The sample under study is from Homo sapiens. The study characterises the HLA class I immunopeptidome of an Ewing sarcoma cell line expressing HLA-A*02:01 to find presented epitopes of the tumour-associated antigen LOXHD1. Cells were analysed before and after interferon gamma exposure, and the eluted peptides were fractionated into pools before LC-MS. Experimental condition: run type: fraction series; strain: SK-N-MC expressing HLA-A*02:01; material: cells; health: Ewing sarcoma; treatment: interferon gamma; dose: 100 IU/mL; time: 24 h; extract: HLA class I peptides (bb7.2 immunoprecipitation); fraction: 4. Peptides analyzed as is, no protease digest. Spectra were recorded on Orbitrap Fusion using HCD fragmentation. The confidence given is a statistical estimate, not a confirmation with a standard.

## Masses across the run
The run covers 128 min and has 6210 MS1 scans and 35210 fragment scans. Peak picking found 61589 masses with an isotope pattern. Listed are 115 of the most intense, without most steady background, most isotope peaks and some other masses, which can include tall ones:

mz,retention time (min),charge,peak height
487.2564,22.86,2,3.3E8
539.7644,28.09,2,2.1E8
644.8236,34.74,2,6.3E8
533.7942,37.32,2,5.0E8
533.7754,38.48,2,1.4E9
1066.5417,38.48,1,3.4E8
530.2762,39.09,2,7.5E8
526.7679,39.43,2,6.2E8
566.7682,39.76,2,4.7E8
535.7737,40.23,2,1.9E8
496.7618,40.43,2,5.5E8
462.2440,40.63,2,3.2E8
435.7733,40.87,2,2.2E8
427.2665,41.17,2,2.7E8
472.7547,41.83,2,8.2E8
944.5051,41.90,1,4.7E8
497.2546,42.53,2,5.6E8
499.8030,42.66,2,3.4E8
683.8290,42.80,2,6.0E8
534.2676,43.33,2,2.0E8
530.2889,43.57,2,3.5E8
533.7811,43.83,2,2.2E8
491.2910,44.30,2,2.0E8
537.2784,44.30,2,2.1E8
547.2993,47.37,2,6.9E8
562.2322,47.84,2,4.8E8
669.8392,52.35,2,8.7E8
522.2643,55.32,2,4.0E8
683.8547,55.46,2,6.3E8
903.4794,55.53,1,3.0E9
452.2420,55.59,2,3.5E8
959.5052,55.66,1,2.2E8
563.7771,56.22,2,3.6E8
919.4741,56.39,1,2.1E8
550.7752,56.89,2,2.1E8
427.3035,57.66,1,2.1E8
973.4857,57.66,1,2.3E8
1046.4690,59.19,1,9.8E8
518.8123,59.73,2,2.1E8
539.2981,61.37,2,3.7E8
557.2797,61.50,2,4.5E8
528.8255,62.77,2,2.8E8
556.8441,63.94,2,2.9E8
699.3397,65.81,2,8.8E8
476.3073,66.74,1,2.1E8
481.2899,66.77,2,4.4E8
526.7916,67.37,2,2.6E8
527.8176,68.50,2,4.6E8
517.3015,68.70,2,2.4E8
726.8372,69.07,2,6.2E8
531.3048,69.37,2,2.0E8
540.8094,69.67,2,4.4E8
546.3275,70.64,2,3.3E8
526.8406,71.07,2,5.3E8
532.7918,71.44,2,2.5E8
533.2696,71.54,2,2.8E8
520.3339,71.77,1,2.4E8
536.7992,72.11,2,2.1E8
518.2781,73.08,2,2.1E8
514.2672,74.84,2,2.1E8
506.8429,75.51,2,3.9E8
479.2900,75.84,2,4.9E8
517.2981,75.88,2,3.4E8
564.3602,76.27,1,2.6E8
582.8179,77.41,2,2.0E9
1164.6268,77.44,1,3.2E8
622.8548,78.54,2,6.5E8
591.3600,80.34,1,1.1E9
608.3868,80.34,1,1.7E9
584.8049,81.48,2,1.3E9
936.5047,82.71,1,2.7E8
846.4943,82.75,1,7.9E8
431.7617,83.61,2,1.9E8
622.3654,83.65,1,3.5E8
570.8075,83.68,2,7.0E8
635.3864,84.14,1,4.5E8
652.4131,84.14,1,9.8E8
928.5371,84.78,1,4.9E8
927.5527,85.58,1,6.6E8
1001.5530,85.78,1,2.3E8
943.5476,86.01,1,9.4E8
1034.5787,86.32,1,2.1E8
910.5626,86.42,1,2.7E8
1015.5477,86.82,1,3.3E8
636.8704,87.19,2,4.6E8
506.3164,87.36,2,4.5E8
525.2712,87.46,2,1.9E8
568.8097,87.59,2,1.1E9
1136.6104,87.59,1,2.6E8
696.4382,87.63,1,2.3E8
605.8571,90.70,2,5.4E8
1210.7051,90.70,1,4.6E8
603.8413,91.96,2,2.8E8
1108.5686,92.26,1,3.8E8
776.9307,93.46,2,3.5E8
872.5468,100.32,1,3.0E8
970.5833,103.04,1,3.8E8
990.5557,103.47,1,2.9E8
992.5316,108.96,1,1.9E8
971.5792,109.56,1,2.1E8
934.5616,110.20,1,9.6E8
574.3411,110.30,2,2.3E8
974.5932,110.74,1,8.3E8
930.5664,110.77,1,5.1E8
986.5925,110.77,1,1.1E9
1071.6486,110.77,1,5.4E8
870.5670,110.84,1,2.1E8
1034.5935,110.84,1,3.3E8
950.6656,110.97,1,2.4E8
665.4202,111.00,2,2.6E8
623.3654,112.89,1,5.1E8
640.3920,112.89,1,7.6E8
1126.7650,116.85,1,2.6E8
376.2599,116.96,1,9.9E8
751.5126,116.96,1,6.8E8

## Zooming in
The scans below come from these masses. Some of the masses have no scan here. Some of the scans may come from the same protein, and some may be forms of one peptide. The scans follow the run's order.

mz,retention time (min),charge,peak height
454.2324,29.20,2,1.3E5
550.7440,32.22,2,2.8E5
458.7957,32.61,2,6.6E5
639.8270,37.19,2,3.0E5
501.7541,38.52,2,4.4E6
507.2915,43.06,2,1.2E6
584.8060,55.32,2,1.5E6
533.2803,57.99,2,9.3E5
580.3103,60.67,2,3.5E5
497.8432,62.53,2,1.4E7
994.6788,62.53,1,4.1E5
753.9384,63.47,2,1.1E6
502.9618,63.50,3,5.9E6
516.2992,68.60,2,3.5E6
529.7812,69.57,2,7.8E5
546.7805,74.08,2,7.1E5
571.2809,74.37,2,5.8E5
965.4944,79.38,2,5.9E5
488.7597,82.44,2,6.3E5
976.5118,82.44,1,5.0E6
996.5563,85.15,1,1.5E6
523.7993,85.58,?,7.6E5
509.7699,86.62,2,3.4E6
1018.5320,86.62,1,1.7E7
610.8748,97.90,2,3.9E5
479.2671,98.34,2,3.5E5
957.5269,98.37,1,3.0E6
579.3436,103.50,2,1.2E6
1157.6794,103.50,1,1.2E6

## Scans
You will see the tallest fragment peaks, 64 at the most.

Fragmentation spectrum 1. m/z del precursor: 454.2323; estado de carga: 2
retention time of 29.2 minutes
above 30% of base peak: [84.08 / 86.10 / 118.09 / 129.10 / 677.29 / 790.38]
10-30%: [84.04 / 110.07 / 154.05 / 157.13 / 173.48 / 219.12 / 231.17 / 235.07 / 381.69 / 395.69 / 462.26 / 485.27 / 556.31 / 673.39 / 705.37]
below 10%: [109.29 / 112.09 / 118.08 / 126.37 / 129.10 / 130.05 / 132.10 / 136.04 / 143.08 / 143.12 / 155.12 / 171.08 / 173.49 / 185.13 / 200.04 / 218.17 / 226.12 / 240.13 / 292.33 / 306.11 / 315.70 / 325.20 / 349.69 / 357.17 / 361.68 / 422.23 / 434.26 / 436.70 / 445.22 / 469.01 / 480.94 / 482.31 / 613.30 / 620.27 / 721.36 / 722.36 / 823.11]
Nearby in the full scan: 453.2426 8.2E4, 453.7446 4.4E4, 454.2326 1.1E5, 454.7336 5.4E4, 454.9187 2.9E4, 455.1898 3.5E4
Ion assignments:
86.10,Imm-L/I
118.09,y(1)
790.38,b(8)
84.08,Imm-K-NH3
677.29,b(7)
673.39,y(7)
395.69,b(8)++
235.07,b(2)
231.17,y(2)
422.23,parent-CH4SO++
613.30,b(7)-CH4SO
620.27,b(6)
445.22,parent-H2O++
171.08,b(2)-CH4SO
357.17,DAGL internal
306.11,b(3)
Ranking:
- SM[Oxidation]AKDAGLV 0.99
Source protein: Multidrug resistance-associated protein 1 (ABCC1, P33527)

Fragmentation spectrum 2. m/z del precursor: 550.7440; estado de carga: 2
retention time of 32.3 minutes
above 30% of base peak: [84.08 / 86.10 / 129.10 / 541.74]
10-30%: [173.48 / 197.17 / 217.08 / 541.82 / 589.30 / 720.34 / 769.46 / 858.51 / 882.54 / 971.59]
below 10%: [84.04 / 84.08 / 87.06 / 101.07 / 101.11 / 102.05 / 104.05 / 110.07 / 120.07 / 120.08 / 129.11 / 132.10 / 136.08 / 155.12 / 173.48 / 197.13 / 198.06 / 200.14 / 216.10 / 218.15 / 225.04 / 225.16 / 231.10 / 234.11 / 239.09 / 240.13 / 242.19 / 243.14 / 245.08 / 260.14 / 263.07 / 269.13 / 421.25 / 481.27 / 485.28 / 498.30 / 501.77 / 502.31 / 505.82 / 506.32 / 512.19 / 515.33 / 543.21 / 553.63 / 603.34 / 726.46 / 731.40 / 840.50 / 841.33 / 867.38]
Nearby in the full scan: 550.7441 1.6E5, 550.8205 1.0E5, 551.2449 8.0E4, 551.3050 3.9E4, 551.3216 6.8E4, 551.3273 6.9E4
Ion assignments:
84.08,Imm-K-NH3
541.74,parent-H2O++
720.34,b(6)
217.08,y(2)-NH3
589.30,b(5)
867.38,b(7)
84.04,Imm-E-H2O
216.10,y(2)-H2O
101.11,a(1)
104.05,Imm-M
102.05,y(1)-H2O
87.06,Imm-N
234.11,y(2)
120.07,y(1)
512.19,y(4)
260.14,b(2)
Ranking:
- KMTEVMM[Oxidation]NT 0.98
Source protein: Protein LBH (LBH, Q53QV2)
Likely co-fragmented peptide: KLLEREIKA (2+), giving y(2) 218.15, b(2) 242.19, b(6) 769.46, y(7) 858.51, b(7) 882.54, y(8) 971.59

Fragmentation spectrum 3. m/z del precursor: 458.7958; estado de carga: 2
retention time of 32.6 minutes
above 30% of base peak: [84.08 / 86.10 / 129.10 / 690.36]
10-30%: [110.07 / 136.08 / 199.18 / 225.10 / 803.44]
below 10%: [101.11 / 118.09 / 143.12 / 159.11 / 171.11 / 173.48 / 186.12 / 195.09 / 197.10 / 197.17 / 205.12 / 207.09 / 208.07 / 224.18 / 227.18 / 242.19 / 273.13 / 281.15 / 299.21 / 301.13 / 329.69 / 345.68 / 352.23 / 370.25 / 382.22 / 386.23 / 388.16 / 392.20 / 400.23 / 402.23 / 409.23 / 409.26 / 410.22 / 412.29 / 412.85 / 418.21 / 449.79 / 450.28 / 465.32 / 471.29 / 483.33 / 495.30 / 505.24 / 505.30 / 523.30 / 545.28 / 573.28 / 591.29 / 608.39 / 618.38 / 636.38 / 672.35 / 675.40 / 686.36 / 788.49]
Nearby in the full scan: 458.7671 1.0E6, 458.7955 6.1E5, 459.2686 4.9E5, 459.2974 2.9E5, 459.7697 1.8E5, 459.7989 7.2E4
Ion assignments:
86.10,Imm-L/I
84.08,Imm-K-NH3
675.40,y(7)
788.49,y(8)
205.12,y(2)
118.09,y(1)
450.28,parent-NH3++
370.25,GIKA internal
505.30,y(5)
386.23,y(8)-NH3++
101.11,a(1)
242.19,b(2)
412.29,b(4)
224.18,b(2)-H2O
299.21,b(3)
449.79,parent-H2O++
Ranking:
- KLGIKATSV 0.95
Source protein: BTB/POZ domain-containing protein KCTD9 (KCTD9, Q7L273)
Likely co-fragmented peptide: ILGKSHYV (2+), giving b(2) 227.18, y(2) 281.15, y(3) 418.21, y(4) 505.24, b(6) 636.38, y(6) 690.36, y(7) 803.44

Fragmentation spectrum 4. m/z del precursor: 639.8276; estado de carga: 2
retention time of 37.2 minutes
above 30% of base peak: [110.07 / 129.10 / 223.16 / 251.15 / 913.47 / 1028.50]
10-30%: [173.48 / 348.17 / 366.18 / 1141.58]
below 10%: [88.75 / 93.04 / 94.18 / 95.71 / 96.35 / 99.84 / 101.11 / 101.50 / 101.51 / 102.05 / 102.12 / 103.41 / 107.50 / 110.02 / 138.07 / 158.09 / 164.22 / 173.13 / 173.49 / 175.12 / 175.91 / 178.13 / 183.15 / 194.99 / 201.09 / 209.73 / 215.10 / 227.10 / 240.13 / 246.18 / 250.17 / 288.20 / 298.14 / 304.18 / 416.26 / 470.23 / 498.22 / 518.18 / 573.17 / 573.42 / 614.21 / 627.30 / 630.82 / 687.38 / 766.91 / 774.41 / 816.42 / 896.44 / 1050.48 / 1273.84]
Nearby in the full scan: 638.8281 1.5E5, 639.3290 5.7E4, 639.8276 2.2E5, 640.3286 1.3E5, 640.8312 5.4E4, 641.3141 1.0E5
Ion assignments:
913.47,y(8)
1028.50,y(9)
110.07,Imm-H
223.16,a(2)
251.15,b(2)
366.18,b(3)
348.17,b(3)-H2O
1141.58,y(10)
227.10,PE internal
687.38,y(6)
298.14,PEA internal
630.82,parent-H2O++
498.22,PEAAE internal
175.12,y(1)
816.42,y(7)
896.44,y(8)-NH3
416.26,y(3)
288.20,y(2)
158.09,y(1)-NH3
201.09,EA internal
102.05,Imm-E
Ranking:
- HLDPEAAEQIR 0.99
Source protein: Protein phosphatase 1 regulatory subunit 1A (PPP1R1A, Q13522)

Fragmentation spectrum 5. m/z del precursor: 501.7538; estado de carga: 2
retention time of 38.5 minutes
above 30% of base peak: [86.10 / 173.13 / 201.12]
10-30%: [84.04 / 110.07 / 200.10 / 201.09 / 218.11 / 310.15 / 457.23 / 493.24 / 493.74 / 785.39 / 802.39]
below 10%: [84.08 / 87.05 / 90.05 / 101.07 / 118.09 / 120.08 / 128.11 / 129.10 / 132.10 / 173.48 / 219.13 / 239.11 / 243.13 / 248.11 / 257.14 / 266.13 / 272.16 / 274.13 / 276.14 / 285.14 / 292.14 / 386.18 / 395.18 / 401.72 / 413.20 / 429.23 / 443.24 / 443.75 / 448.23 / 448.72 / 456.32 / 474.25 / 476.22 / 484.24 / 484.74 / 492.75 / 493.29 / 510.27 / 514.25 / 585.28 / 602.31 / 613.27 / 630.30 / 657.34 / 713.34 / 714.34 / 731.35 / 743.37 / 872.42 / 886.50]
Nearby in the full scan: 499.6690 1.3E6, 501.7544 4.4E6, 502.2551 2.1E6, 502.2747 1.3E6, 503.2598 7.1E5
Ion assignments:
173.13,a(2)
86.10,Imm-L/I
201.12,b(2)
802.39,y(7)
110.07,Imm-H
457.23,b(8)++
785.39,b(7)
493.24,y(4)
310.15,ATH internal
84.04,Imm-Q-NH3
218.11,y(2)
200.10,y(2)-H2O
201.09,y(2)-NH3
101.07,Imm-Q
120.08,Imm-F
285.14,HF internal
448.72,b(8)-NH3++
239.11,TH internal
292.14,ATH-H2O internal
90.05,y(1)
713.34,y(6)-H2O
657.34,b(6)
731.35,y(6)
510.27,b(5)
492.75,parent-H2O++
272.16,b(3)
257.14,HF-CO internal
630.30,y(5)
386.18,THF internal
413.20,HFQ internal
276.14,FQ internal
613.27,y(5)-NH3
448.23,b(8)-H2O++
476.22,y(4)-NH3
514.25,THFQ internal
Ranking:
- SLATHFQQA 0.99
Source protein: Zinc finger protein 532 (ZNF532, Q9HCE3)

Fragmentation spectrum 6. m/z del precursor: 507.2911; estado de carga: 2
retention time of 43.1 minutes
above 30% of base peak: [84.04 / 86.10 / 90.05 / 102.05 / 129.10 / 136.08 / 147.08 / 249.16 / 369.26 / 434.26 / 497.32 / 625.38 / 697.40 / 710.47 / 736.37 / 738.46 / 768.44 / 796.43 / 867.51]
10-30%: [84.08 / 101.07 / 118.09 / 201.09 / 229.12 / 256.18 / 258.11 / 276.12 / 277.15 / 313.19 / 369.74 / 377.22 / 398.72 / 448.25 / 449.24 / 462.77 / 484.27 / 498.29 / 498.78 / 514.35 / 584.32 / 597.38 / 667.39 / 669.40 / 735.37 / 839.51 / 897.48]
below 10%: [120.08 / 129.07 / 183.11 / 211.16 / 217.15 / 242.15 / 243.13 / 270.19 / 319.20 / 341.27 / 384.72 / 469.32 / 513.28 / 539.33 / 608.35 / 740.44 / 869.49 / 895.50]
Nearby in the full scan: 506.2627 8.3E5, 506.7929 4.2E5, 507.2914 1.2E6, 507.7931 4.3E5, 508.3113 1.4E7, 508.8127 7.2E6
Ion assignments:
86.10,Imm-L/I
867.51,b(7)
625.38,b(5)
147.08,y(2)
738.46,b(6)
249.16,b(4)++
497.32,b(4)
434.26,b(7)++
84.04,Imm-E-H2O
369.26,b(3)
90.05,y(1)
102.05,Imm-E
710.47,a(6)
597.38,a(5)
101.07,Imm-Q
462.77,b(8)++
369.74,b(6)++
258.11,y(3)-H2O
839.51,a(7)
313.19,b(5)++
498.29,parent-H2O++
498.78,parent-NH3++
276.12,y(3)
256.18,b(2)
341.27,a(3)
129.07,y(2)-H2O
243.13,LE internal
608.35,b(5)-NH3
469.32,a(4)
242.15,IQ internal
Ranking:
- RVIQQLEGA 0.99
Source protein: Glutamine--fructose-6-phosphate aminotransferase [isomerizing] 1 (GFPT1, Q06210) (or a close relative)
Likely co-fragmented peptide: RVQEAIAEV (2+), giving y(1) 118.09, b(4) 513.28, b(5) 584.32, b(6) 697.40, b(7) 768.44, b(8) 897.48

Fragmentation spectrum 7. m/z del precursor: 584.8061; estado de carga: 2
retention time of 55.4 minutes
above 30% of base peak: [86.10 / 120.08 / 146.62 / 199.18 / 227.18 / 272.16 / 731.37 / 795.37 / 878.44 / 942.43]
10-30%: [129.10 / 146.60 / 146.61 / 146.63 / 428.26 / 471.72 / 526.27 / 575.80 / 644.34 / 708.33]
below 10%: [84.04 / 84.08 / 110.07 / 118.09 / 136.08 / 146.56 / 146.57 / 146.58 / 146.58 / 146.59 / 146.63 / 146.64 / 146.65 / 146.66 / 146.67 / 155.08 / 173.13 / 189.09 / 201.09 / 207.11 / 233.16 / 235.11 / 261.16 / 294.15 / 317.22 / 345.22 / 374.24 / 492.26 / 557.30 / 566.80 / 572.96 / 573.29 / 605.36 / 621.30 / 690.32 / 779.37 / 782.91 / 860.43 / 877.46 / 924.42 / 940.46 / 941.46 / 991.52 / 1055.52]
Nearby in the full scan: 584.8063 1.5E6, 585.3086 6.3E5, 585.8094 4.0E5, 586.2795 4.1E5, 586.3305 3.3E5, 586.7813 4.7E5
Ion assignments:
942.43,y(8)
86.10,Imm-L/I
199.18,a(2)
878.44,y(8)-CH4SO
227.18,b(2)
795.37,y(7)
120.08,Imm-F
731.37,y(7)-CH4SO
471.72,y(8)++
708.33,y(6)
526.27,b(9)++
644.34,y(6)-CH4SO
428.26,y(4)-CH4SO
575.80,parent-H2O++
1055.52,y(9)
991.52,y(9)-CH4SO
621.30,y(5)
207.11,FS-CO internal
374.24,b(3)
492.26,y(4)
233.16,LF-CO internal
690.32,y(6)-H2O
345.22,y(3)
557.30,y(5)-CH4SO
235.11,FS internal
924.42,y(8)-H2O
261.16,LF internal
84.04,Imm-E-H2O
118.09,y(1)
Ranking:
- ILFSSEM[Oxidation]RAV 0.99
Source protein: Protein polybromo-1 (PBRM1, Q86U86)

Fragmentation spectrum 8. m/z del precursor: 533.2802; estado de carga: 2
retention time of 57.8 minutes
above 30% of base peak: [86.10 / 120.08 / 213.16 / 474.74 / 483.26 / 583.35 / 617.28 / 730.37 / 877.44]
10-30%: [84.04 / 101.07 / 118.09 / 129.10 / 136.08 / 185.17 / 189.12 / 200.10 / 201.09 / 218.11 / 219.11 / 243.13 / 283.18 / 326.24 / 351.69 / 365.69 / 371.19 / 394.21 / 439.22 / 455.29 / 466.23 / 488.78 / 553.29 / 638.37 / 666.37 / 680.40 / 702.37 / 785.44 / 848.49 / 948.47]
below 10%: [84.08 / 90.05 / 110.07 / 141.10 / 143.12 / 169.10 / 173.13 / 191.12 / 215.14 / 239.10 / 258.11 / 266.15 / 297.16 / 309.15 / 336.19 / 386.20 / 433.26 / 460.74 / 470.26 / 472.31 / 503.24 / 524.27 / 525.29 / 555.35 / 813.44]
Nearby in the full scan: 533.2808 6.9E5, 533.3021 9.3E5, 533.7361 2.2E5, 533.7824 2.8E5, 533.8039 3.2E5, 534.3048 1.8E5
Ion assignments:
86.10,Imm-L/I
120.08,Imm-F
730.37,b(6)
474.74,b(8)++
617.28,b(5)
877.44,b(7)
466.23,b(8)-NH3++
189.12,y(2)
84.04,Imm-Q-NH3
439.22,b(7)++
101.07,Imm-Q
200.10,AQ internal
553.29,b(5)-CH4SO
365.69,b(6)++
702.37,a(6)
118.09,y(1)
948.47,b(8)
219.11,FA internal
666.37,b(6)-CH4SO
813.44,b(7)-CH4SO
336.19,y(3)
503.24,b(4)
524.27,parent-H2O++
309.15,b(5)++
191.12,FA-CO internal
Ranking:
- RM[Oxidation]AQNIFAV 0.99
Source protein: Dol-P-Man:Man(5)GlcNAc(2)-PP-Dol alpha-1,3-mannosyltransferase (ALG3, Q92685)
Likely co-fragmented peptide: VLLEQPPAQA (2+), giving y(1) 90.05, b(2) 213.16, y(2) 218.11, b(3) 326.24, y(4) 386.20, b(4) 455.29, y(5) 483.26, b(5) 583.35, b(6) 680.40, b(8) 848.49

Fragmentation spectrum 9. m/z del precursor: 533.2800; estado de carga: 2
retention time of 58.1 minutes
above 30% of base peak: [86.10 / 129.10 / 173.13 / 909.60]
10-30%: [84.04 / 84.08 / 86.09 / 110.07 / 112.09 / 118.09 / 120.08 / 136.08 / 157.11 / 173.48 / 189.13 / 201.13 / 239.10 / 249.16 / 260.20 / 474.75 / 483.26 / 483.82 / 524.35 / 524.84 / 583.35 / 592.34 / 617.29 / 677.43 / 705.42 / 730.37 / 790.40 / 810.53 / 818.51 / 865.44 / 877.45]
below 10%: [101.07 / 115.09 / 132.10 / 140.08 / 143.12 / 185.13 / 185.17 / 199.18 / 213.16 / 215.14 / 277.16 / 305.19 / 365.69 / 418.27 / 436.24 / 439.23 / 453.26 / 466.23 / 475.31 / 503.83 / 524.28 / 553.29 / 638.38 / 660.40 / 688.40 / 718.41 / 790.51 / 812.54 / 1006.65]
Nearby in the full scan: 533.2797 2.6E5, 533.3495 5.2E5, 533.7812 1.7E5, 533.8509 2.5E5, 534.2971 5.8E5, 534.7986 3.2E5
Same precursor as scan 8 and at about the same time. The peaks in common include that scan's b(5), b(6), b(6)++, b(7), b(7)++, b(8)++, y(1) and y(2).
Ion assignments:
86.10,Imm-L/I
120.08,Imm-F
730.37,b(6)
617.29,b(5)
877.45,b(7)
474.75,b(8)++
84.04,Imm-Q-NH3
118.09,y(1)
112.09,Imm-R-NH3
189.13,y(2)
524.28,parent-H2O++
101.07,Imm-Q
466.23,b(8)-NH3++
439.23,b(7)++
553.29,b(5)-CH4SO
365.69,b(6)++
Ranking:
- RM[Oxidation]AQNIFAV 0.95
Source protein: Dol-P-Man:Man(5)GlcNAc(2)-PP-Dol alpha-1,3-mannosyltransferase (ALG3, Q92685)

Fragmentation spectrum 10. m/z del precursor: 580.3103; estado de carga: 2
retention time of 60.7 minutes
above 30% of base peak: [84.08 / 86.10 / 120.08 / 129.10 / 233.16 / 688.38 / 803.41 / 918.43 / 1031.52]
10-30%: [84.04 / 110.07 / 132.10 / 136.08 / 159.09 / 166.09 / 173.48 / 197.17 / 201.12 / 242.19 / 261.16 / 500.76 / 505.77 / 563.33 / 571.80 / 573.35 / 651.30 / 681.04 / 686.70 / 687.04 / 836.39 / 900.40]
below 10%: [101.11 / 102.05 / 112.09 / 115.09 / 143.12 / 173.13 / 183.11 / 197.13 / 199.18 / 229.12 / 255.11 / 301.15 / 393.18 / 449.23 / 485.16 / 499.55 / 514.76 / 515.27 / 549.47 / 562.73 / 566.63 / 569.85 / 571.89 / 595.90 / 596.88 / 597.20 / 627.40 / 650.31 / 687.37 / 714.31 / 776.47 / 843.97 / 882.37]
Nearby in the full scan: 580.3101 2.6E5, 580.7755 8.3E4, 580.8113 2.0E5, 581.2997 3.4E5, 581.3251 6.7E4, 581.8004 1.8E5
Ion assignments:
84.08,Imm-K-NH3
1031.52,y(8)
918.43,y(7)
86.10,Imm-L/I
688.38,y(5)
803.41,y(6)
159.09,Imm-W
571.80,parent-NH3++
573.35,y(4)
132.10,y(1)
242.19,b(2)
514.76,b(8)++
101.11,a(1)
112.09,Imm-R-NH3
Ranking:
- KLDDDRVWL 0.99
Source protein: Tigger transposable element-derived protein 7 (TIGD7, Q6NT04)

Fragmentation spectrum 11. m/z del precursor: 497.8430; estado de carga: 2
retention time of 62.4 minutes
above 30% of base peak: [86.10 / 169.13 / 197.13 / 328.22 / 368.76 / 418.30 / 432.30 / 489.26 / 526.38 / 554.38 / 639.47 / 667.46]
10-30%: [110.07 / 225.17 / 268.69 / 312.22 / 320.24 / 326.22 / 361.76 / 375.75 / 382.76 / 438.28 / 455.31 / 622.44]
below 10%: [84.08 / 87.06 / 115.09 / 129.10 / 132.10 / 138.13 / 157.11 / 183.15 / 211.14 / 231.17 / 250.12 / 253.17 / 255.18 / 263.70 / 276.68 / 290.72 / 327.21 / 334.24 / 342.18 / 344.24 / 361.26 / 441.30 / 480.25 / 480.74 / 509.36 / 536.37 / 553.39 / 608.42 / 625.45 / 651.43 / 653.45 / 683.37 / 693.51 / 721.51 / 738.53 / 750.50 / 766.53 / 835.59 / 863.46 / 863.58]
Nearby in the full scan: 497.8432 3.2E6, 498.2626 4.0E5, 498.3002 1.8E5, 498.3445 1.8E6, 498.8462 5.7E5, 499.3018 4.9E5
Ion assignments:
667.46,b(6)
639.47,a(6)
526.38,a(5)
328.22,y(3)
86.10,Imm-L/I
554.38,b(5)
432.30,b(8)++
455.31,b(4)
382.76,b(7)++
268.69,b(5)-H2O++
438.28,b(4)-NH3
231.17,y(2)
536.37,b(5)-H2O
132.10,y(1)
441.30,y(4)
835.59,a(8)
84.08,Imm-K-NH3
327.21,b(3)
334.24,b(6)++
253.17,b(2)-NH3
863.58,b(8)
Ranking:
- RLGKVIPVL 0.99
Source protein: S100P-binding protein (S100PBP, Q96BU1)

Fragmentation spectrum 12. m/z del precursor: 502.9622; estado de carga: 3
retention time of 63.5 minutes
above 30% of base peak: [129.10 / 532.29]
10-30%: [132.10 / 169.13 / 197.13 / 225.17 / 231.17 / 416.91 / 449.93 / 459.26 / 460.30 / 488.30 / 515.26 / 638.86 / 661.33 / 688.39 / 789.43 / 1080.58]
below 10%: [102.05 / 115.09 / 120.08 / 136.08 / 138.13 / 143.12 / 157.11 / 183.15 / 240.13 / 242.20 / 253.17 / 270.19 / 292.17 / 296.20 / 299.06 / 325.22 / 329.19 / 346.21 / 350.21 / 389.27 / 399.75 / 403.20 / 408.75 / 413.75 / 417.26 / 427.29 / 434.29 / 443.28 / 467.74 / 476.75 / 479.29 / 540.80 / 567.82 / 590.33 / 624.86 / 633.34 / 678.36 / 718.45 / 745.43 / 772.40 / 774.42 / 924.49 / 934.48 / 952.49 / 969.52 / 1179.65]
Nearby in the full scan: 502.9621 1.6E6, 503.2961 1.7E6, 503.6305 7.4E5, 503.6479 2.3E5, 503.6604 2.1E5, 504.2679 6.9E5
Ion assignments:
532.29,b(4)
688.39,b(11)++
638.86,b(10)++
488.30,y(8)++
132.10,y(1)
661.33,b(5)
169.13,PV-CO internal
515.26,b(4)-NH3
789.43,b(6)
1080.58,b(8)
231.17,y(2)
197.13,PV internal
540.80,b(8)++
136.08,Imm-Y
952.49,b(7)
924.49,a(7)
479.29,y(8)-H2O++
120.08,Imm-F
270.19,b(2)
633.34,a(5)
467.74,b(7)-H2O++
417.26,b(3)
718.45,y(6)
427.29,y(4)
292.17,KY internal
296.20,PVV internal
253.17,b(2)-NH3
389.27,a(3)
772.40,b(6)-NH3
934.48,b(7)-H2O
242.20,a(2)
476.75,b(7)++
325.22,KPV internal
102.05,Imm-E
Ranking:
- RLFDEKYKPVVL 0.99
Source protein: Mitochondrial import inner membrane translocase subunit Tim29 (TIMM29, Q9BSF4)

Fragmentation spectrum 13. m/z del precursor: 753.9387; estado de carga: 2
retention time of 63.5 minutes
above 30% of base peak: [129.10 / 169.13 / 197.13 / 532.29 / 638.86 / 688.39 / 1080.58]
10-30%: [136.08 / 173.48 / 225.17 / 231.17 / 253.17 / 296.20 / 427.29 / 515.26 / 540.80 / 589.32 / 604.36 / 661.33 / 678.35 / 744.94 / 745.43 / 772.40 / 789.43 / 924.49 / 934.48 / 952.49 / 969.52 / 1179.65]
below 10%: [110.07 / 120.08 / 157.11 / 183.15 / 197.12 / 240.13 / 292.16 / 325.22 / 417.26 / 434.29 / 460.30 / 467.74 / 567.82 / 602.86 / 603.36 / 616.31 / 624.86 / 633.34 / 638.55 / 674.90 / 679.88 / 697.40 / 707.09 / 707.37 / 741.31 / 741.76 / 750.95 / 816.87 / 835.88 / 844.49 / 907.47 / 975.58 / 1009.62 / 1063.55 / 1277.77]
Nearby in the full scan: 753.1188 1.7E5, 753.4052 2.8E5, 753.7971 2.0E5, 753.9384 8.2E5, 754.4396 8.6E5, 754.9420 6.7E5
The same neutral mass as scan 12, at another charge and at about the same time. Recurring here: that scan's b(6), b(7), b(8), b(8)++, b(10)++, b(11)++, y(2) and y(4).
Ion assignments:
688.39,b(11)++
1080.58,b(8)
532.29,b(4)
638.86,b(10)++
169.13,PV-CO internal
197.13,PV internal
952.49,b(7)
789.43,b(6)
661.33,b(5)
515.26,b(4)-NH3
924.49,a(7)
296.20,PVV internal
772.40,b(6)-NH3
427.29,y(4)
231.17,y(2)
745.43,parent-H2O++ isotope
540.80,b(8)++
744.94,parent-H2O++
136.08,Imm-Y
934.48,b(7)-H2O
589.32,b(9)++
253.17,b(2)-NH3
1063.55,b(8)-NH3
120.08,Imm-F
633.34,a(5)
679.88,b(11)-NH3++
292.16,KY internal
417.26,b(3)
467.74,b(7)-H2O++
325.22,KPV internal
975.58,y(8)
Ranking:
- RLFDEKYKPVVL 0.99
Source protein: Mitochondrial import inner membrane translocase subunit Tim29 (TIMM29, Q9BSF4)

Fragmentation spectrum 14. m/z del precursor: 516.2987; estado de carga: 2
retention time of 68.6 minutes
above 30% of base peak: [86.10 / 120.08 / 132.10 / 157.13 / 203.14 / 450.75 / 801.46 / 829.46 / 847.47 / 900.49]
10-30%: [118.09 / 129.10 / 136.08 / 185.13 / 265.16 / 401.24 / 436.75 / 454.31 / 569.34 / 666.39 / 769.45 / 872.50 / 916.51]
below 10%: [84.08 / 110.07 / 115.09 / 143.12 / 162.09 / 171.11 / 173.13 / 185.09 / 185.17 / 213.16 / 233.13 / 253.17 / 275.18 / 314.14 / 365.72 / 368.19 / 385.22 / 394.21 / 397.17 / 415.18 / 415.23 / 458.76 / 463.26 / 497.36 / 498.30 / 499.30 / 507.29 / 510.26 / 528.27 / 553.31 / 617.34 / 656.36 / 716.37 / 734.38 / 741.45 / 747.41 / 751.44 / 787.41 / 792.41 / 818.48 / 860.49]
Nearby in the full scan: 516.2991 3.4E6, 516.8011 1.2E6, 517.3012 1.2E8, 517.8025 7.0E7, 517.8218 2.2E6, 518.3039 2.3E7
Ion assignments:
86.10,Imm-L/I
829.46,b(7)
900.49,b(8)
132.10,y(1)
450.75,b(8)++
203.14,y(2)
801.46,a(7)
157.13,a(2)
847.47,y(7)
136.08,Imm-Y
569.34,b(5)
872.50,a(8)
185.13,b(2)
666.39,b(6)
454.31,b(4)
734.38,y(6)
415.23,b(7)++
385.22,LRD internal
716.37,y(6)-H2O
507.29,parent-H2O++
463.26,y(4)
498.30,LLRD internal
Ranking:
- ALLRDPYAL 0.99
Source protein: Phosphorylase b kinase gamma catalytic chain, liver/testis isoform (PHKG2, P15735)

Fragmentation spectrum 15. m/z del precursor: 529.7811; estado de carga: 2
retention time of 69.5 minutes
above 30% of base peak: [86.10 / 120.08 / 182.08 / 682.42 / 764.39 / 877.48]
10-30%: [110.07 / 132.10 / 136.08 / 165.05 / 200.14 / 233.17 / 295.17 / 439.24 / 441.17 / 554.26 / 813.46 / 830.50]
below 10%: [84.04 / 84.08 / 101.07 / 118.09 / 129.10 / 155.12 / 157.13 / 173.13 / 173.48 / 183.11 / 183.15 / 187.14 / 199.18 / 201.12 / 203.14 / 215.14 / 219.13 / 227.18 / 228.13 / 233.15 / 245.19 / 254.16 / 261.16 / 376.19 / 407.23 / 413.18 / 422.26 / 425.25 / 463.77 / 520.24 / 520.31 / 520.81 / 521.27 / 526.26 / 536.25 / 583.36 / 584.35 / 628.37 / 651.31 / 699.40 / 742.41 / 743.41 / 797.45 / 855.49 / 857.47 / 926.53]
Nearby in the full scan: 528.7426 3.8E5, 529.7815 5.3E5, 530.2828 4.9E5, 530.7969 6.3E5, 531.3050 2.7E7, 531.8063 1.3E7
Ion assignments:
86.10,Imm-L/I
182.08,y(1)
877.48,b(8)
764.39,b(7)
554.26,b(5)
441.17,b(4)
136.08,Imm-Y
295.17,y(2)
439.24,b(8)++
110.07,Imm-H
413.18,a(4)
526.26,a(5)
651.31,b(6)
521.27,parent-NH3++
199.18,IL-CO internal
536.25,b(5)-H2O
227.18,IL internal
Ranking:
- STDHIPILY 0.90
Source protein: Glutamine--fructose-6-phosphate aminotransferase [isomerizing] 1 (GFPT1, Q06210)
Likely co-fragmented peptide: NITDKGIIAL (2+), giving y(1) 132.10, y(2) 203.14, b(2) 228.13, b(7) 742.41, y(8) 830.50, b(8) 855.49, b(9) 926.53

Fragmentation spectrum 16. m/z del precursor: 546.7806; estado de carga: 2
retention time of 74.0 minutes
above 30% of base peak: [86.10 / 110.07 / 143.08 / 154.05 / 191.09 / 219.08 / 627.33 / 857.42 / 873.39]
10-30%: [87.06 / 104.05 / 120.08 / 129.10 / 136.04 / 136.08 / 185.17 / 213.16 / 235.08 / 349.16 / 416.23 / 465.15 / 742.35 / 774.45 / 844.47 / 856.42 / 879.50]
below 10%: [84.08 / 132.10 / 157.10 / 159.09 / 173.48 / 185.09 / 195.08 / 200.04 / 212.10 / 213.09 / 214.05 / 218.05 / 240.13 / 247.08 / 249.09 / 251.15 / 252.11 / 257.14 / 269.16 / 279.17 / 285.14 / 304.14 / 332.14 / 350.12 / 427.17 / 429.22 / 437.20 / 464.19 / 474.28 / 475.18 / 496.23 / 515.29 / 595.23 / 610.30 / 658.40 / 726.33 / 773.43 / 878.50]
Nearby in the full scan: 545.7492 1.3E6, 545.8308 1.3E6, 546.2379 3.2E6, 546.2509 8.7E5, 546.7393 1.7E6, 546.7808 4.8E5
Ion assignments:
86.10,Imm-L/I
104.05,Imm-M
844.47,y(7)
658.40,y(5)
773.43,y(6)
249.09,b(2)
185.09,b(2)-CH4SO
132.10,y(1)
474.28,y(3)
159.09,Imm-W
Ranking:
- TM[Oxidation]ADALWRL 0.90
Source protein: Protein polybromo-1 (PBRM1, Q86U86)
Likely co-fragmented peptide: SMMDPNHFL (2+), giving b(2) 219.08, y(2) 279.17, b(3) 350.12, y(3) 416.23, b(4) 465.15, y(5) 627.33, y(6) 742.35, y(7) 873.39

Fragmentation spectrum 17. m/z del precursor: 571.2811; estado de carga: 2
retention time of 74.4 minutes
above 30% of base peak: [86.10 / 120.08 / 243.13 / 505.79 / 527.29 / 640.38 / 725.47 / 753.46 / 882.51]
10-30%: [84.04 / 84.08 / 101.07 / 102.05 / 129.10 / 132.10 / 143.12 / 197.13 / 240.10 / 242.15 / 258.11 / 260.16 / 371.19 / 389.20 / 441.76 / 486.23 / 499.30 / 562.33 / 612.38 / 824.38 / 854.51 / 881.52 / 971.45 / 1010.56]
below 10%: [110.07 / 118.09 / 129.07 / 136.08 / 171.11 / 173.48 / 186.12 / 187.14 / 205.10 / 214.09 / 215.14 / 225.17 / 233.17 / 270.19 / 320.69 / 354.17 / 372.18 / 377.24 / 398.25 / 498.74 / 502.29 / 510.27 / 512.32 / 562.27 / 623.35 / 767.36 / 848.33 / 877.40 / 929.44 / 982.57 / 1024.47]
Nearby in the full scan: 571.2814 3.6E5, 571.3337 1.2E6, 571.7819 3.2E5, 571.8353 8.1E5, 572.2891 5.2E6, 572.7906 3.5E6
Ion assignments:
86.10,Imm-L/I
120.08,Imm-F
143.12,a(2)
84.08,Imm-K-NH3
486.23,y(9)++
824.38,y(8)
971.45,y(9)
1024.47,b(10)
171.11,b(2)
767.36,y(7)
118.09,y(1)
562.27,parent-H2O++
877.40,b(9)
Ranking:
- GIFGSDGKDFV 0.99
Source protein: HSPB1-associated protein 1 (HSPBAP1, Q96EW2)
Likely co-fragmented peptide: RLLEQLQEI (2+), giving y(1) 132.10, b(2) 270.19, y(3) 389.20, y(4) 502.29, b(4) 512.32, b(5) 640.38, b(6) 753.46, b(7) 881.52, b(8) 1010.56

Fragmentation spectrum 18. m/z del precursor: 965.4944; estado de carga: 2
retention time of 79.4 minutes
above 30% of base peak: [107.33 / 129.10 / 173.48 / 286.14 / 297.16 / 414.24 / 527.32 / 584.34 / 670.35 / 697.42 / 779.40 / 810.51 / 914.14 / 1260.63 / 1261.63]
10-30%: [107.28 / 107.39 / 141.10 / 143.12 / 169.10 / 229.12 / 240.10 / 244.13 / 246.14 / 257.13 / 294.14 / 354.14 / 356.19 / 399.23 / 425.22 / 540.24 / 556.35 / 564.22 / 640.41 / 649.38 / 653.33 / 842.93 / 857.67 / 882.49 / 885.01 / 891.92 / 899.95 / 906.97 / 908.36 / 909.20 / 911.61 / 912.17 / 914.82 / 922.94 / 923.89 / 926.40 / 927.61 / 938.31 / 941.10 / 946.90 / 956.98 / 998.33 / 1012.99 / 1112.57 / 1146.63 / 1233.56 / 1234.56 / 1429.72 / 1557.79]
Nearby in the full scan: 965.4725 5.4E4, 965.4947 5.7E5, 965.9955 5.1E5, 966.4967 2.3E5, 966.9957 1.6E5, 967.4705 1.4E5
Ion assignments: no ion series assigned
Ranking: no reliable match

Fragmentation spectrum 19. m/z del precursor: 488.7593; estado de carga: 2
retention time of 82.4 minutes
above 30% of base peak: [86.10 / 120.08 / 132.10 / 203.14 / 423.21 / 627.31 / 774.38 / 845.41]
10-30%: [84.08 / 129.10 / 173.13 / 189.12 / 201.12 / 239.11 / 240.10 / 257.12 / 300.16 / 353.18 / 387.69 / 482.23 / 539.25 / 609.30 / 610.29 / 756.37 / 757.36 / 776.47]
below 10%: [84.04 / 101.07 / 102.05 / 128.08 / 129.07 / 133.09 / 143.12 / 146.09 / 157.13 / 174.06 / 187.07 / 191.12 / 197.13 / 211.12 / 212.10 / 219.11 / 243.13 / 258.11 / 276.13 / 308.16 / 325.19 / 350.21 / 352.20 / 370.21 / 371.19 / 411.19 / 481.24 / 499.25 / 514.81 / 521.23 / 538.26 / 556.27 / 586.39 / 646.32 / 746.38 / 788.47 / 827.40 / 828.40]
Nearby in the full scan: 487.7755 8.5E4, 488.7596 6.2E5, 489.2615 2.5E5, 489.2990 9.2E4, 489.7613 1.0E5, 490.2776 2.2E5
Ion assignments:
86.10,Imm-L/I
120.08,Imm-F
132.10,y(1)
774.38,b(7)
203.14,y(2)
845.41,b(8)
627.31,b(6)
240.10,b(2)-NH3
609.30,b(6)-H2O
756.37,b(7)-H2O
257.12,b(2)
610.29,b(6)-NH3
353.18,b(3)-NH3
239.11,b(2)-H2O
757.36,b(7)-NH3
300.16,LEG internal
539.25,b(5)-NH3
482.23,b(4)-NH3
101.07,a(1)
350.21,y(3)
191.12,AF-CO internal
243.13,LE internal
219.11,AF internal
481.24,b(4)-H2O
84.04,Imm-E-H2O
129.07,GA internal
538.26,b(5)-H2O
827.40,b(8)-H2O
828.40,b(8)-NH3
499.25,b(4)
276.13,GAF internal
370.21,b(3)
258.11,EGA internal
352.20,b(3)-H2O
556.27,b(5)
746.38,a(7)
371.19,QLE internal
102.05,Imm-E
187.07,EG internal
Ranking:
- QQLEGAFAL 0.99
Source protein: Glutamine--fructose-6-phosphate aminotransferase [isomerizing] 1 (GFPT1, Q06210) (or a close relative)

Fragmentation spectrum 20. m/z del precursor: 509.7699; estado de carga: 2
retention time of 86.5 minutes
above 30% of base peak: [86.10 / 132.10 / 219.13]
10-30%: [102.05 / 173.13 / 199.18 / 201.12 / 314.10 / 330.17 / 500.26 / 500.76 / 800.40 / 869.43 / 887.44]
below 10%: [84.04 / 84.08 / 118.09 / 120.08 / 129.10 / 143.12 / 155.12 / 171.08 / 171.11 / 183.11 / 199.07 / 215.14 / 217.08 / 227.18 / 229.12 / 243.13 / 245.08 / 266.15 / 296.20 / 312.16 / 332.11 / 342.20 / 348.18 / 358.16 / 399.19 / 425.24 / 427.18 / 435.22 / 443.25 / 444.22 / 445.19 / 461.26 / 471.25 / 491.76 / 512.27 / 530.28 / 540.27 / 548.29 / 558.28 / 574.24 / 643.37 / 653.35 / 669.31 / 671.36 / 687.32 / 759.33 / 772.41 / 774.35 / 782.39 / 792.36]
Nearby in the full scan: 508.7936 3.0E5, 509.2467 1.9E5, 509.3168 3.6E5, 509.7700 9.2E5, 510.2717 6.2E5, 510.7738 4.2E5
Ion assignments:
86.10,Imm-L/I
219.13,y(2)
132.10,y(1)
800.40,b(7)
199.18,a(2)
887.44,b(8)
500.76,parent-H2O++
201.12,y(2)-H2O
314.10,DES-H2O internal
869.43,b(8)-H2O
330.17,y(3)-H2O
102.05,Imm-E
227.18,b(2)
671.36,b(6)
245.08,DE internal
332.11,DES internal
558.28,b(5)
348.18,y(3)
782.39,b(7)-H2O
342.20,b(3)
774.35,y(7)-H2O
540.27,b(5)-H2O
84.04,Imm-E-H2O
199.07,ES-H2O internal
653.35,b(6)-H2O
471.25,b(4)
217.08,ES internal
229.12,LD internal
445.19,LDES internal
243.13,LE internal
358.16,LDE internal
530.28,y(5)-H2O
772.41,a(7)
443.25,y(4)-H2O
792.36,y(7)
215.14,LE-CO internal
548.29,y(5)
461.26,y(4)
643.37,a(6)
Ranking:
- LLDESLESL 0.99
Source protein: Ubiquitin conjugation factor E4 B (UBE4B, O95155)

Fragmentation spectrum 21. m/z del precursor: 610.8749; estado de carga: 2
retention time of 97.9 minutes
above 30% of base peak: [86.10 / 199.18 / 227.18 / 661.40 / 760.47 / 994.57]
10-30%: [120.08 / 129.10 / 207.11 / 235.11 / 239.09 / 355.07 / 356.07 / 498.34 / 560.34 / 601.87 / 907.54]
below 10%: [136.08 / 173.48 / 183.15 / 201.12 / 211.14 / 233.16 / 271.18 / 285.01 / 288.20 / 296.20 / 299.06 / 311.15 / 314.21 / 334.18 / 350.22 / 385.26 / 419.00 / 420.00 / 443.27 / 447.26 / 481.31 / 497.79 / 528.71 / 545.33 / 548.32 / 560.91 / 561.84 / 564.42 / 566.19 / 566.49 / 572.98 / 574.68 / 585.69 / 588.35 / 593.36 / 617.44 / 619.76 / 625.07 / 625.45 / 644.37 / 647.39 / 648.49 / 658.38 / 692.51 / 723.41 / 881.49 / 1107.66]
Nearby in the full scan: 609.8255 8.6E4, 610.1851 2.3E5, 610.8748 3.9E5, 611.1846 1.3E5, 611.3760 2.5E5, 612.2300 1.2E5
Ion assignments:
994.57,y(8)
661.40,y(5)
86.10,Imm-L/I
199.18,a(2)
760.47,y(6)
227.18,b(2)
498.34,y(4)
907.54,y(7)
120.08,Imm-F
601.87,parent-H2O++
560.34,b(5)
235.11,SF internal
207.11,SF-CO internal
1107.66,y(9)
481.31,y(4)-NH3
314.21,b(3)
296.20,b(3)-H2O
136.08,Imm-Y
545.33,b(9)++
334.18,SFV internal
447.26,LSFV internal
497.79,y(8)++
723.41,b(6)
183.15,PI-CO internal
443.27,b(4)-H2O
271.18,y(2)-NH3
288.20,y(2)
201.12,LS internal
644.37,y(5)-NH3
211.14,PI internal
Ranking:
- ILSFVYPIRL 0.99
Source protein: Long-chain fatty acid transport protein 4 (SLC27A4, Q6P1M0)

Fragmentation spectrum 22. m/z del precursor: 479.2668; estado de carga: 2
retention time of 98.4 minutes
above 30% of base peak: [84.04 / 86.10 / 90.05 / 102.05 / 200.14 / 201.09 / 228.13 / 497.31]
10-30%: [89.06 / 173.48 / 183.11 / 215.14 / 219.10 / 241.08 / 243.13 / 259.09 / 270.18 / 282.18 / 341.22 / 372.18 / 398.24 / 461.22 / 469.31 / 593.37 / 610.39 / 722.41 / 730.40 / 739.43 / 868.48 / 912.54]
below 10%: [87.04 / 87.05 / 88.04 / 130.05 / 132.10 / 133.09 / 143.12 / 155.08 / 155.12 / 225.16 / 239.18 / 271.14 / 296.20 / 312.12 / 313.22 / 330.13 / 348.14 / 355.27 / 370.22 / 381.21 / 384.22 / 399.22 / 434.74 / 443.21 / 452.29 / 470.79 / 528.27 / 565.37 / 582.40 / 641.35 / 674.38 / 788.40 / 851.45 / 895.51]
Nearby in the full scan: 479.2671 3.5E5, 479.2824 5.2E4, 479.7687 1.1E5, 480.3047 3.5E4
Ion assignments:
86.10,Imm-L/I
201.09,y(2)-H2O
102.05,Imm-E
200.14,a(2)
90.05,y(1)
84.04,Imm-E-H2O
497.31,b(5)
228.13,b(2)
722.41,b(7)-NH3
219.10,y(2)
341.22,b(3)
739.43,b(7)
868.48,b(8)
398.24,b(4)
610.39,b(6)
461.22,y(4)
241.08,EE-H2O internal
243.13,LE internal
259.09,EE internal
730.40,y(7)
469.31,a(5)
270.18,LGV internal
372.18,LEE internal
593.37,b(6)-NH3
215.14,LE-CO internal
330.13,y(3)-H2O
348.14,y(3)
381.21,b(4)-NH3
851.45,b(8)-NH3
399.22,GVLE internal
582.40,a(6)
443.21,y(4)-H2O
87.05,a(1)
313.22,a(3)
Ranking:
- NLLGVLEEA 0.99
Source protein: BTB/POZ domain-containing protein KCTD9 (KCTD9, Q7L273)

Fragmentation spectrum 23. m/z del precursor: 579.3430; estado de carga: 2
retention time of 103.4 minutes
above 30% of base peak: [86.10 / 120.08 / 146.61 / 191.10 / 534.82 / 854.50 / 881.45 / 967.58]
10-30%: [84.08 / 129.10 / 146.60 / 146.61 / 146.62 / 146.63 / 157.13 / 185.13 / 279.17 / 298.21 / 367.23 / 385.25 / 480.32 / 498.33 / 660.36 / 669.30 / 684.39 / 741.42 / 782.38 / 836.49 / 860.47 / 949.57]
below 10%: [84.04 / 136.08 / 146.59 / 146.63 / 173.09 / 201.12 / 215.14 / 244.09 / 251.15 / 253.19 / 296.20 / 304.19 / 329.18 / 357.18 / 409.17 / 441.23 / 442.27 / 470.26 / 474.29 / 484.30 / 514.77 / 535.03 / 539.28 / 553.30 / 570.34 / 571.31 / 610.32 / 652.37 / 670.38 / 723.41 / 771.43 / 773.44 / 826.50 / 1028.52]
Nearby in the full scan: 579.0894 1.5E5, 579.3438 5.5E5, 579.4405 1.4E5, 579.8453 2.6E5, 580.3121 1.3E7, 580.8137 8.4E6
Ion assignments:
191.10,y(2)
86.10,Imm-L/I
967.58,b(10)
854.50,b(9)
157.13,a(2)
185.13,b(2)
660.36,y(7)
385.25,b(4)
860.47,y(9)
367.23,b(4)-H2O
741.42,b(8)
298.21,b(3)
480.32,b(5)-H2O
949.57,b(10)-H2O
684.39,b(7)
836.49,b(9)-H2O
498.33,b(5)
304.19,y(3)
215.14,IT internal
173.09,y(2)-H2O
723.41,b(8)-H2O
244.09,GEG internal
474.29,y(5)
357.18,LGEG internal
201.12,IS internal
84.04,Imm-E-H2O
773.44,y(8)
570.34,parent-H2O++
826.50,a(9)
Ranking:
- ALISLGEGLITA 0.99
Source protein: Ran GTPase-activating protein 1 (RANGAP1, P46060)

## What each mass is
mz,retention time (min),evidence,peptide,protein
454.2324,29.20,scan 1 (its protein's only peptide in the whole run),SM[Oxidation]AKDAGLV,ABCC1 (rests on one peptide)
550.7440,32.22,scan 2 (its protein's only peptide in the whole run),KMTEVMM[Oxidation]NT,LBH (rests on one peptide)
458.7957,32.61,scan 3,KLGIKATSV,KCTD9
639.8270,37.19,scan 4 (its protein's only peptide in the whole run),HLDPEAAEQIR,PPP1R1A (rests on one peptide)
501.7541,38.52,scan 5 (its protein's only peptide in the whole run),SLATHFQQA,ZNF532 (rests on one peptide)
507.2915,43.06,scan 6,RVIQQLEGA,GFPT1 (or a close relative)
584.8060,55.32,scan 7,ILFSSEM[Oxidation]RAV,PBRM1
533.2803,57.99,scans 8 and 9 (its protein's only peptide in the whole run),RM[Oxidation]AQNIFAV,ALG3 (rests on one peptide)
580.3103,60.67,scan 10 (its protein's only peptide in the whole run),KLDDDRVWL,TIGD7 (rests on one peptide)
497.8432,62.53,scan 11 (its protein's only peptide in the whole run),RLGKVIPVL,S100PBP (rests on one peptide)
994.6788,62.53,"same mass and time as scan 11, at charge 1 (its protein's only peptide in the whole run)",RLGKVIPVL,S100PBP (rests on one peptide)
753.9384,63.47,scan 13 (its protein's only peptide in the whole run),RLFDEKYKPVVL,TIMM29 (rests on one peptide)
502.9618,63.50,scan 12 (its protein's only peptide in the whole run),RLFDEKYKPVVL,TIMM29 (rests on one peptide)
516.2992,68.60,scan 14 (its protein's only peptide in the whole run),ALLRDPYAL,PHKG2 (rests on one peptide)
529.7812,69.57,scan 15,STDHIPILY,GFPT1
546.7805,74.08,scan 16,TM[Oxidation]ADALWRL,PBRM1
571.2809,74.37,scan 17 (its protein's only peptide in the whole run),GIFGSDGKDFV,HSPBAP1 (rests on one peptide)
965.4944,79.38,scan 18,not assigned,-
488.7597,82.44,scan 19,QQLEGAFAL,GFPT1 (or a close relative)
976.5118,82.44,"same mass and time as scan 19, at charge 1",QQLEGAFAL,GFPT1 (or a close relative)
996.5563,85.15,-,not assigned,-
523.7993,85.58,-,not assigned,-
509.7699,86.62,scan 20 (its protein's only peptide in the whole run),LLDESLESL,UBE4B (rests on one peptide)
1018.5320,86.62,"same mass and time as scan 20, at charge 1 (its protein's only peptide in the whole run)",LLDESLESL,UBE4B (rests on one peptide)
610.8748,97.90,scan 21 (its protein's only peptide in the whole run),ILSFVYPIRL,SLC27A4 (rests on one peptide)
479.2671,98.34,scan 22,NLLGVLEEA,KCTD9
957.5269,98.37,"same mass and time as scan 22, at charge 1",NLLGVLEEA,KCTD9
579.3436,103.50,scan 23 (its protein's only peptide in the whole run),ALISLGEGLITA,RANGAP1 (rests on one peptide)
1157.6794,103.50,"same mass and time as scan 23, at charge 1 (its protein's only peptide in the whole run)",ALISLGEGLITA,RANGAP1 (rests on one peptide)

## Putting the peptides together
- Scans 3 and 22: 2 peptides of BTB/POZ domain-containing protein KCTD9 (KCTD9, Q7L273). These scans cover residues 34-42 and 164-172 of its 389 residues.
- Scans 6, 15 and 19: 3 peptides of Glutamine--fructose-6-phosphate aminotransferase [isomerizing] 1 (GFPT1, Q06210). These scans cover residues 176-187 and 218-226 of its 699 residues. 2 of the peptides could also come from a close relative.
- Scans 7 and 16: 2 peptides of Protein polybromo-1 (PBRM1, Q86U86). These scans cover residues 1387-1396 and 1661-1669 of its 1689 residues.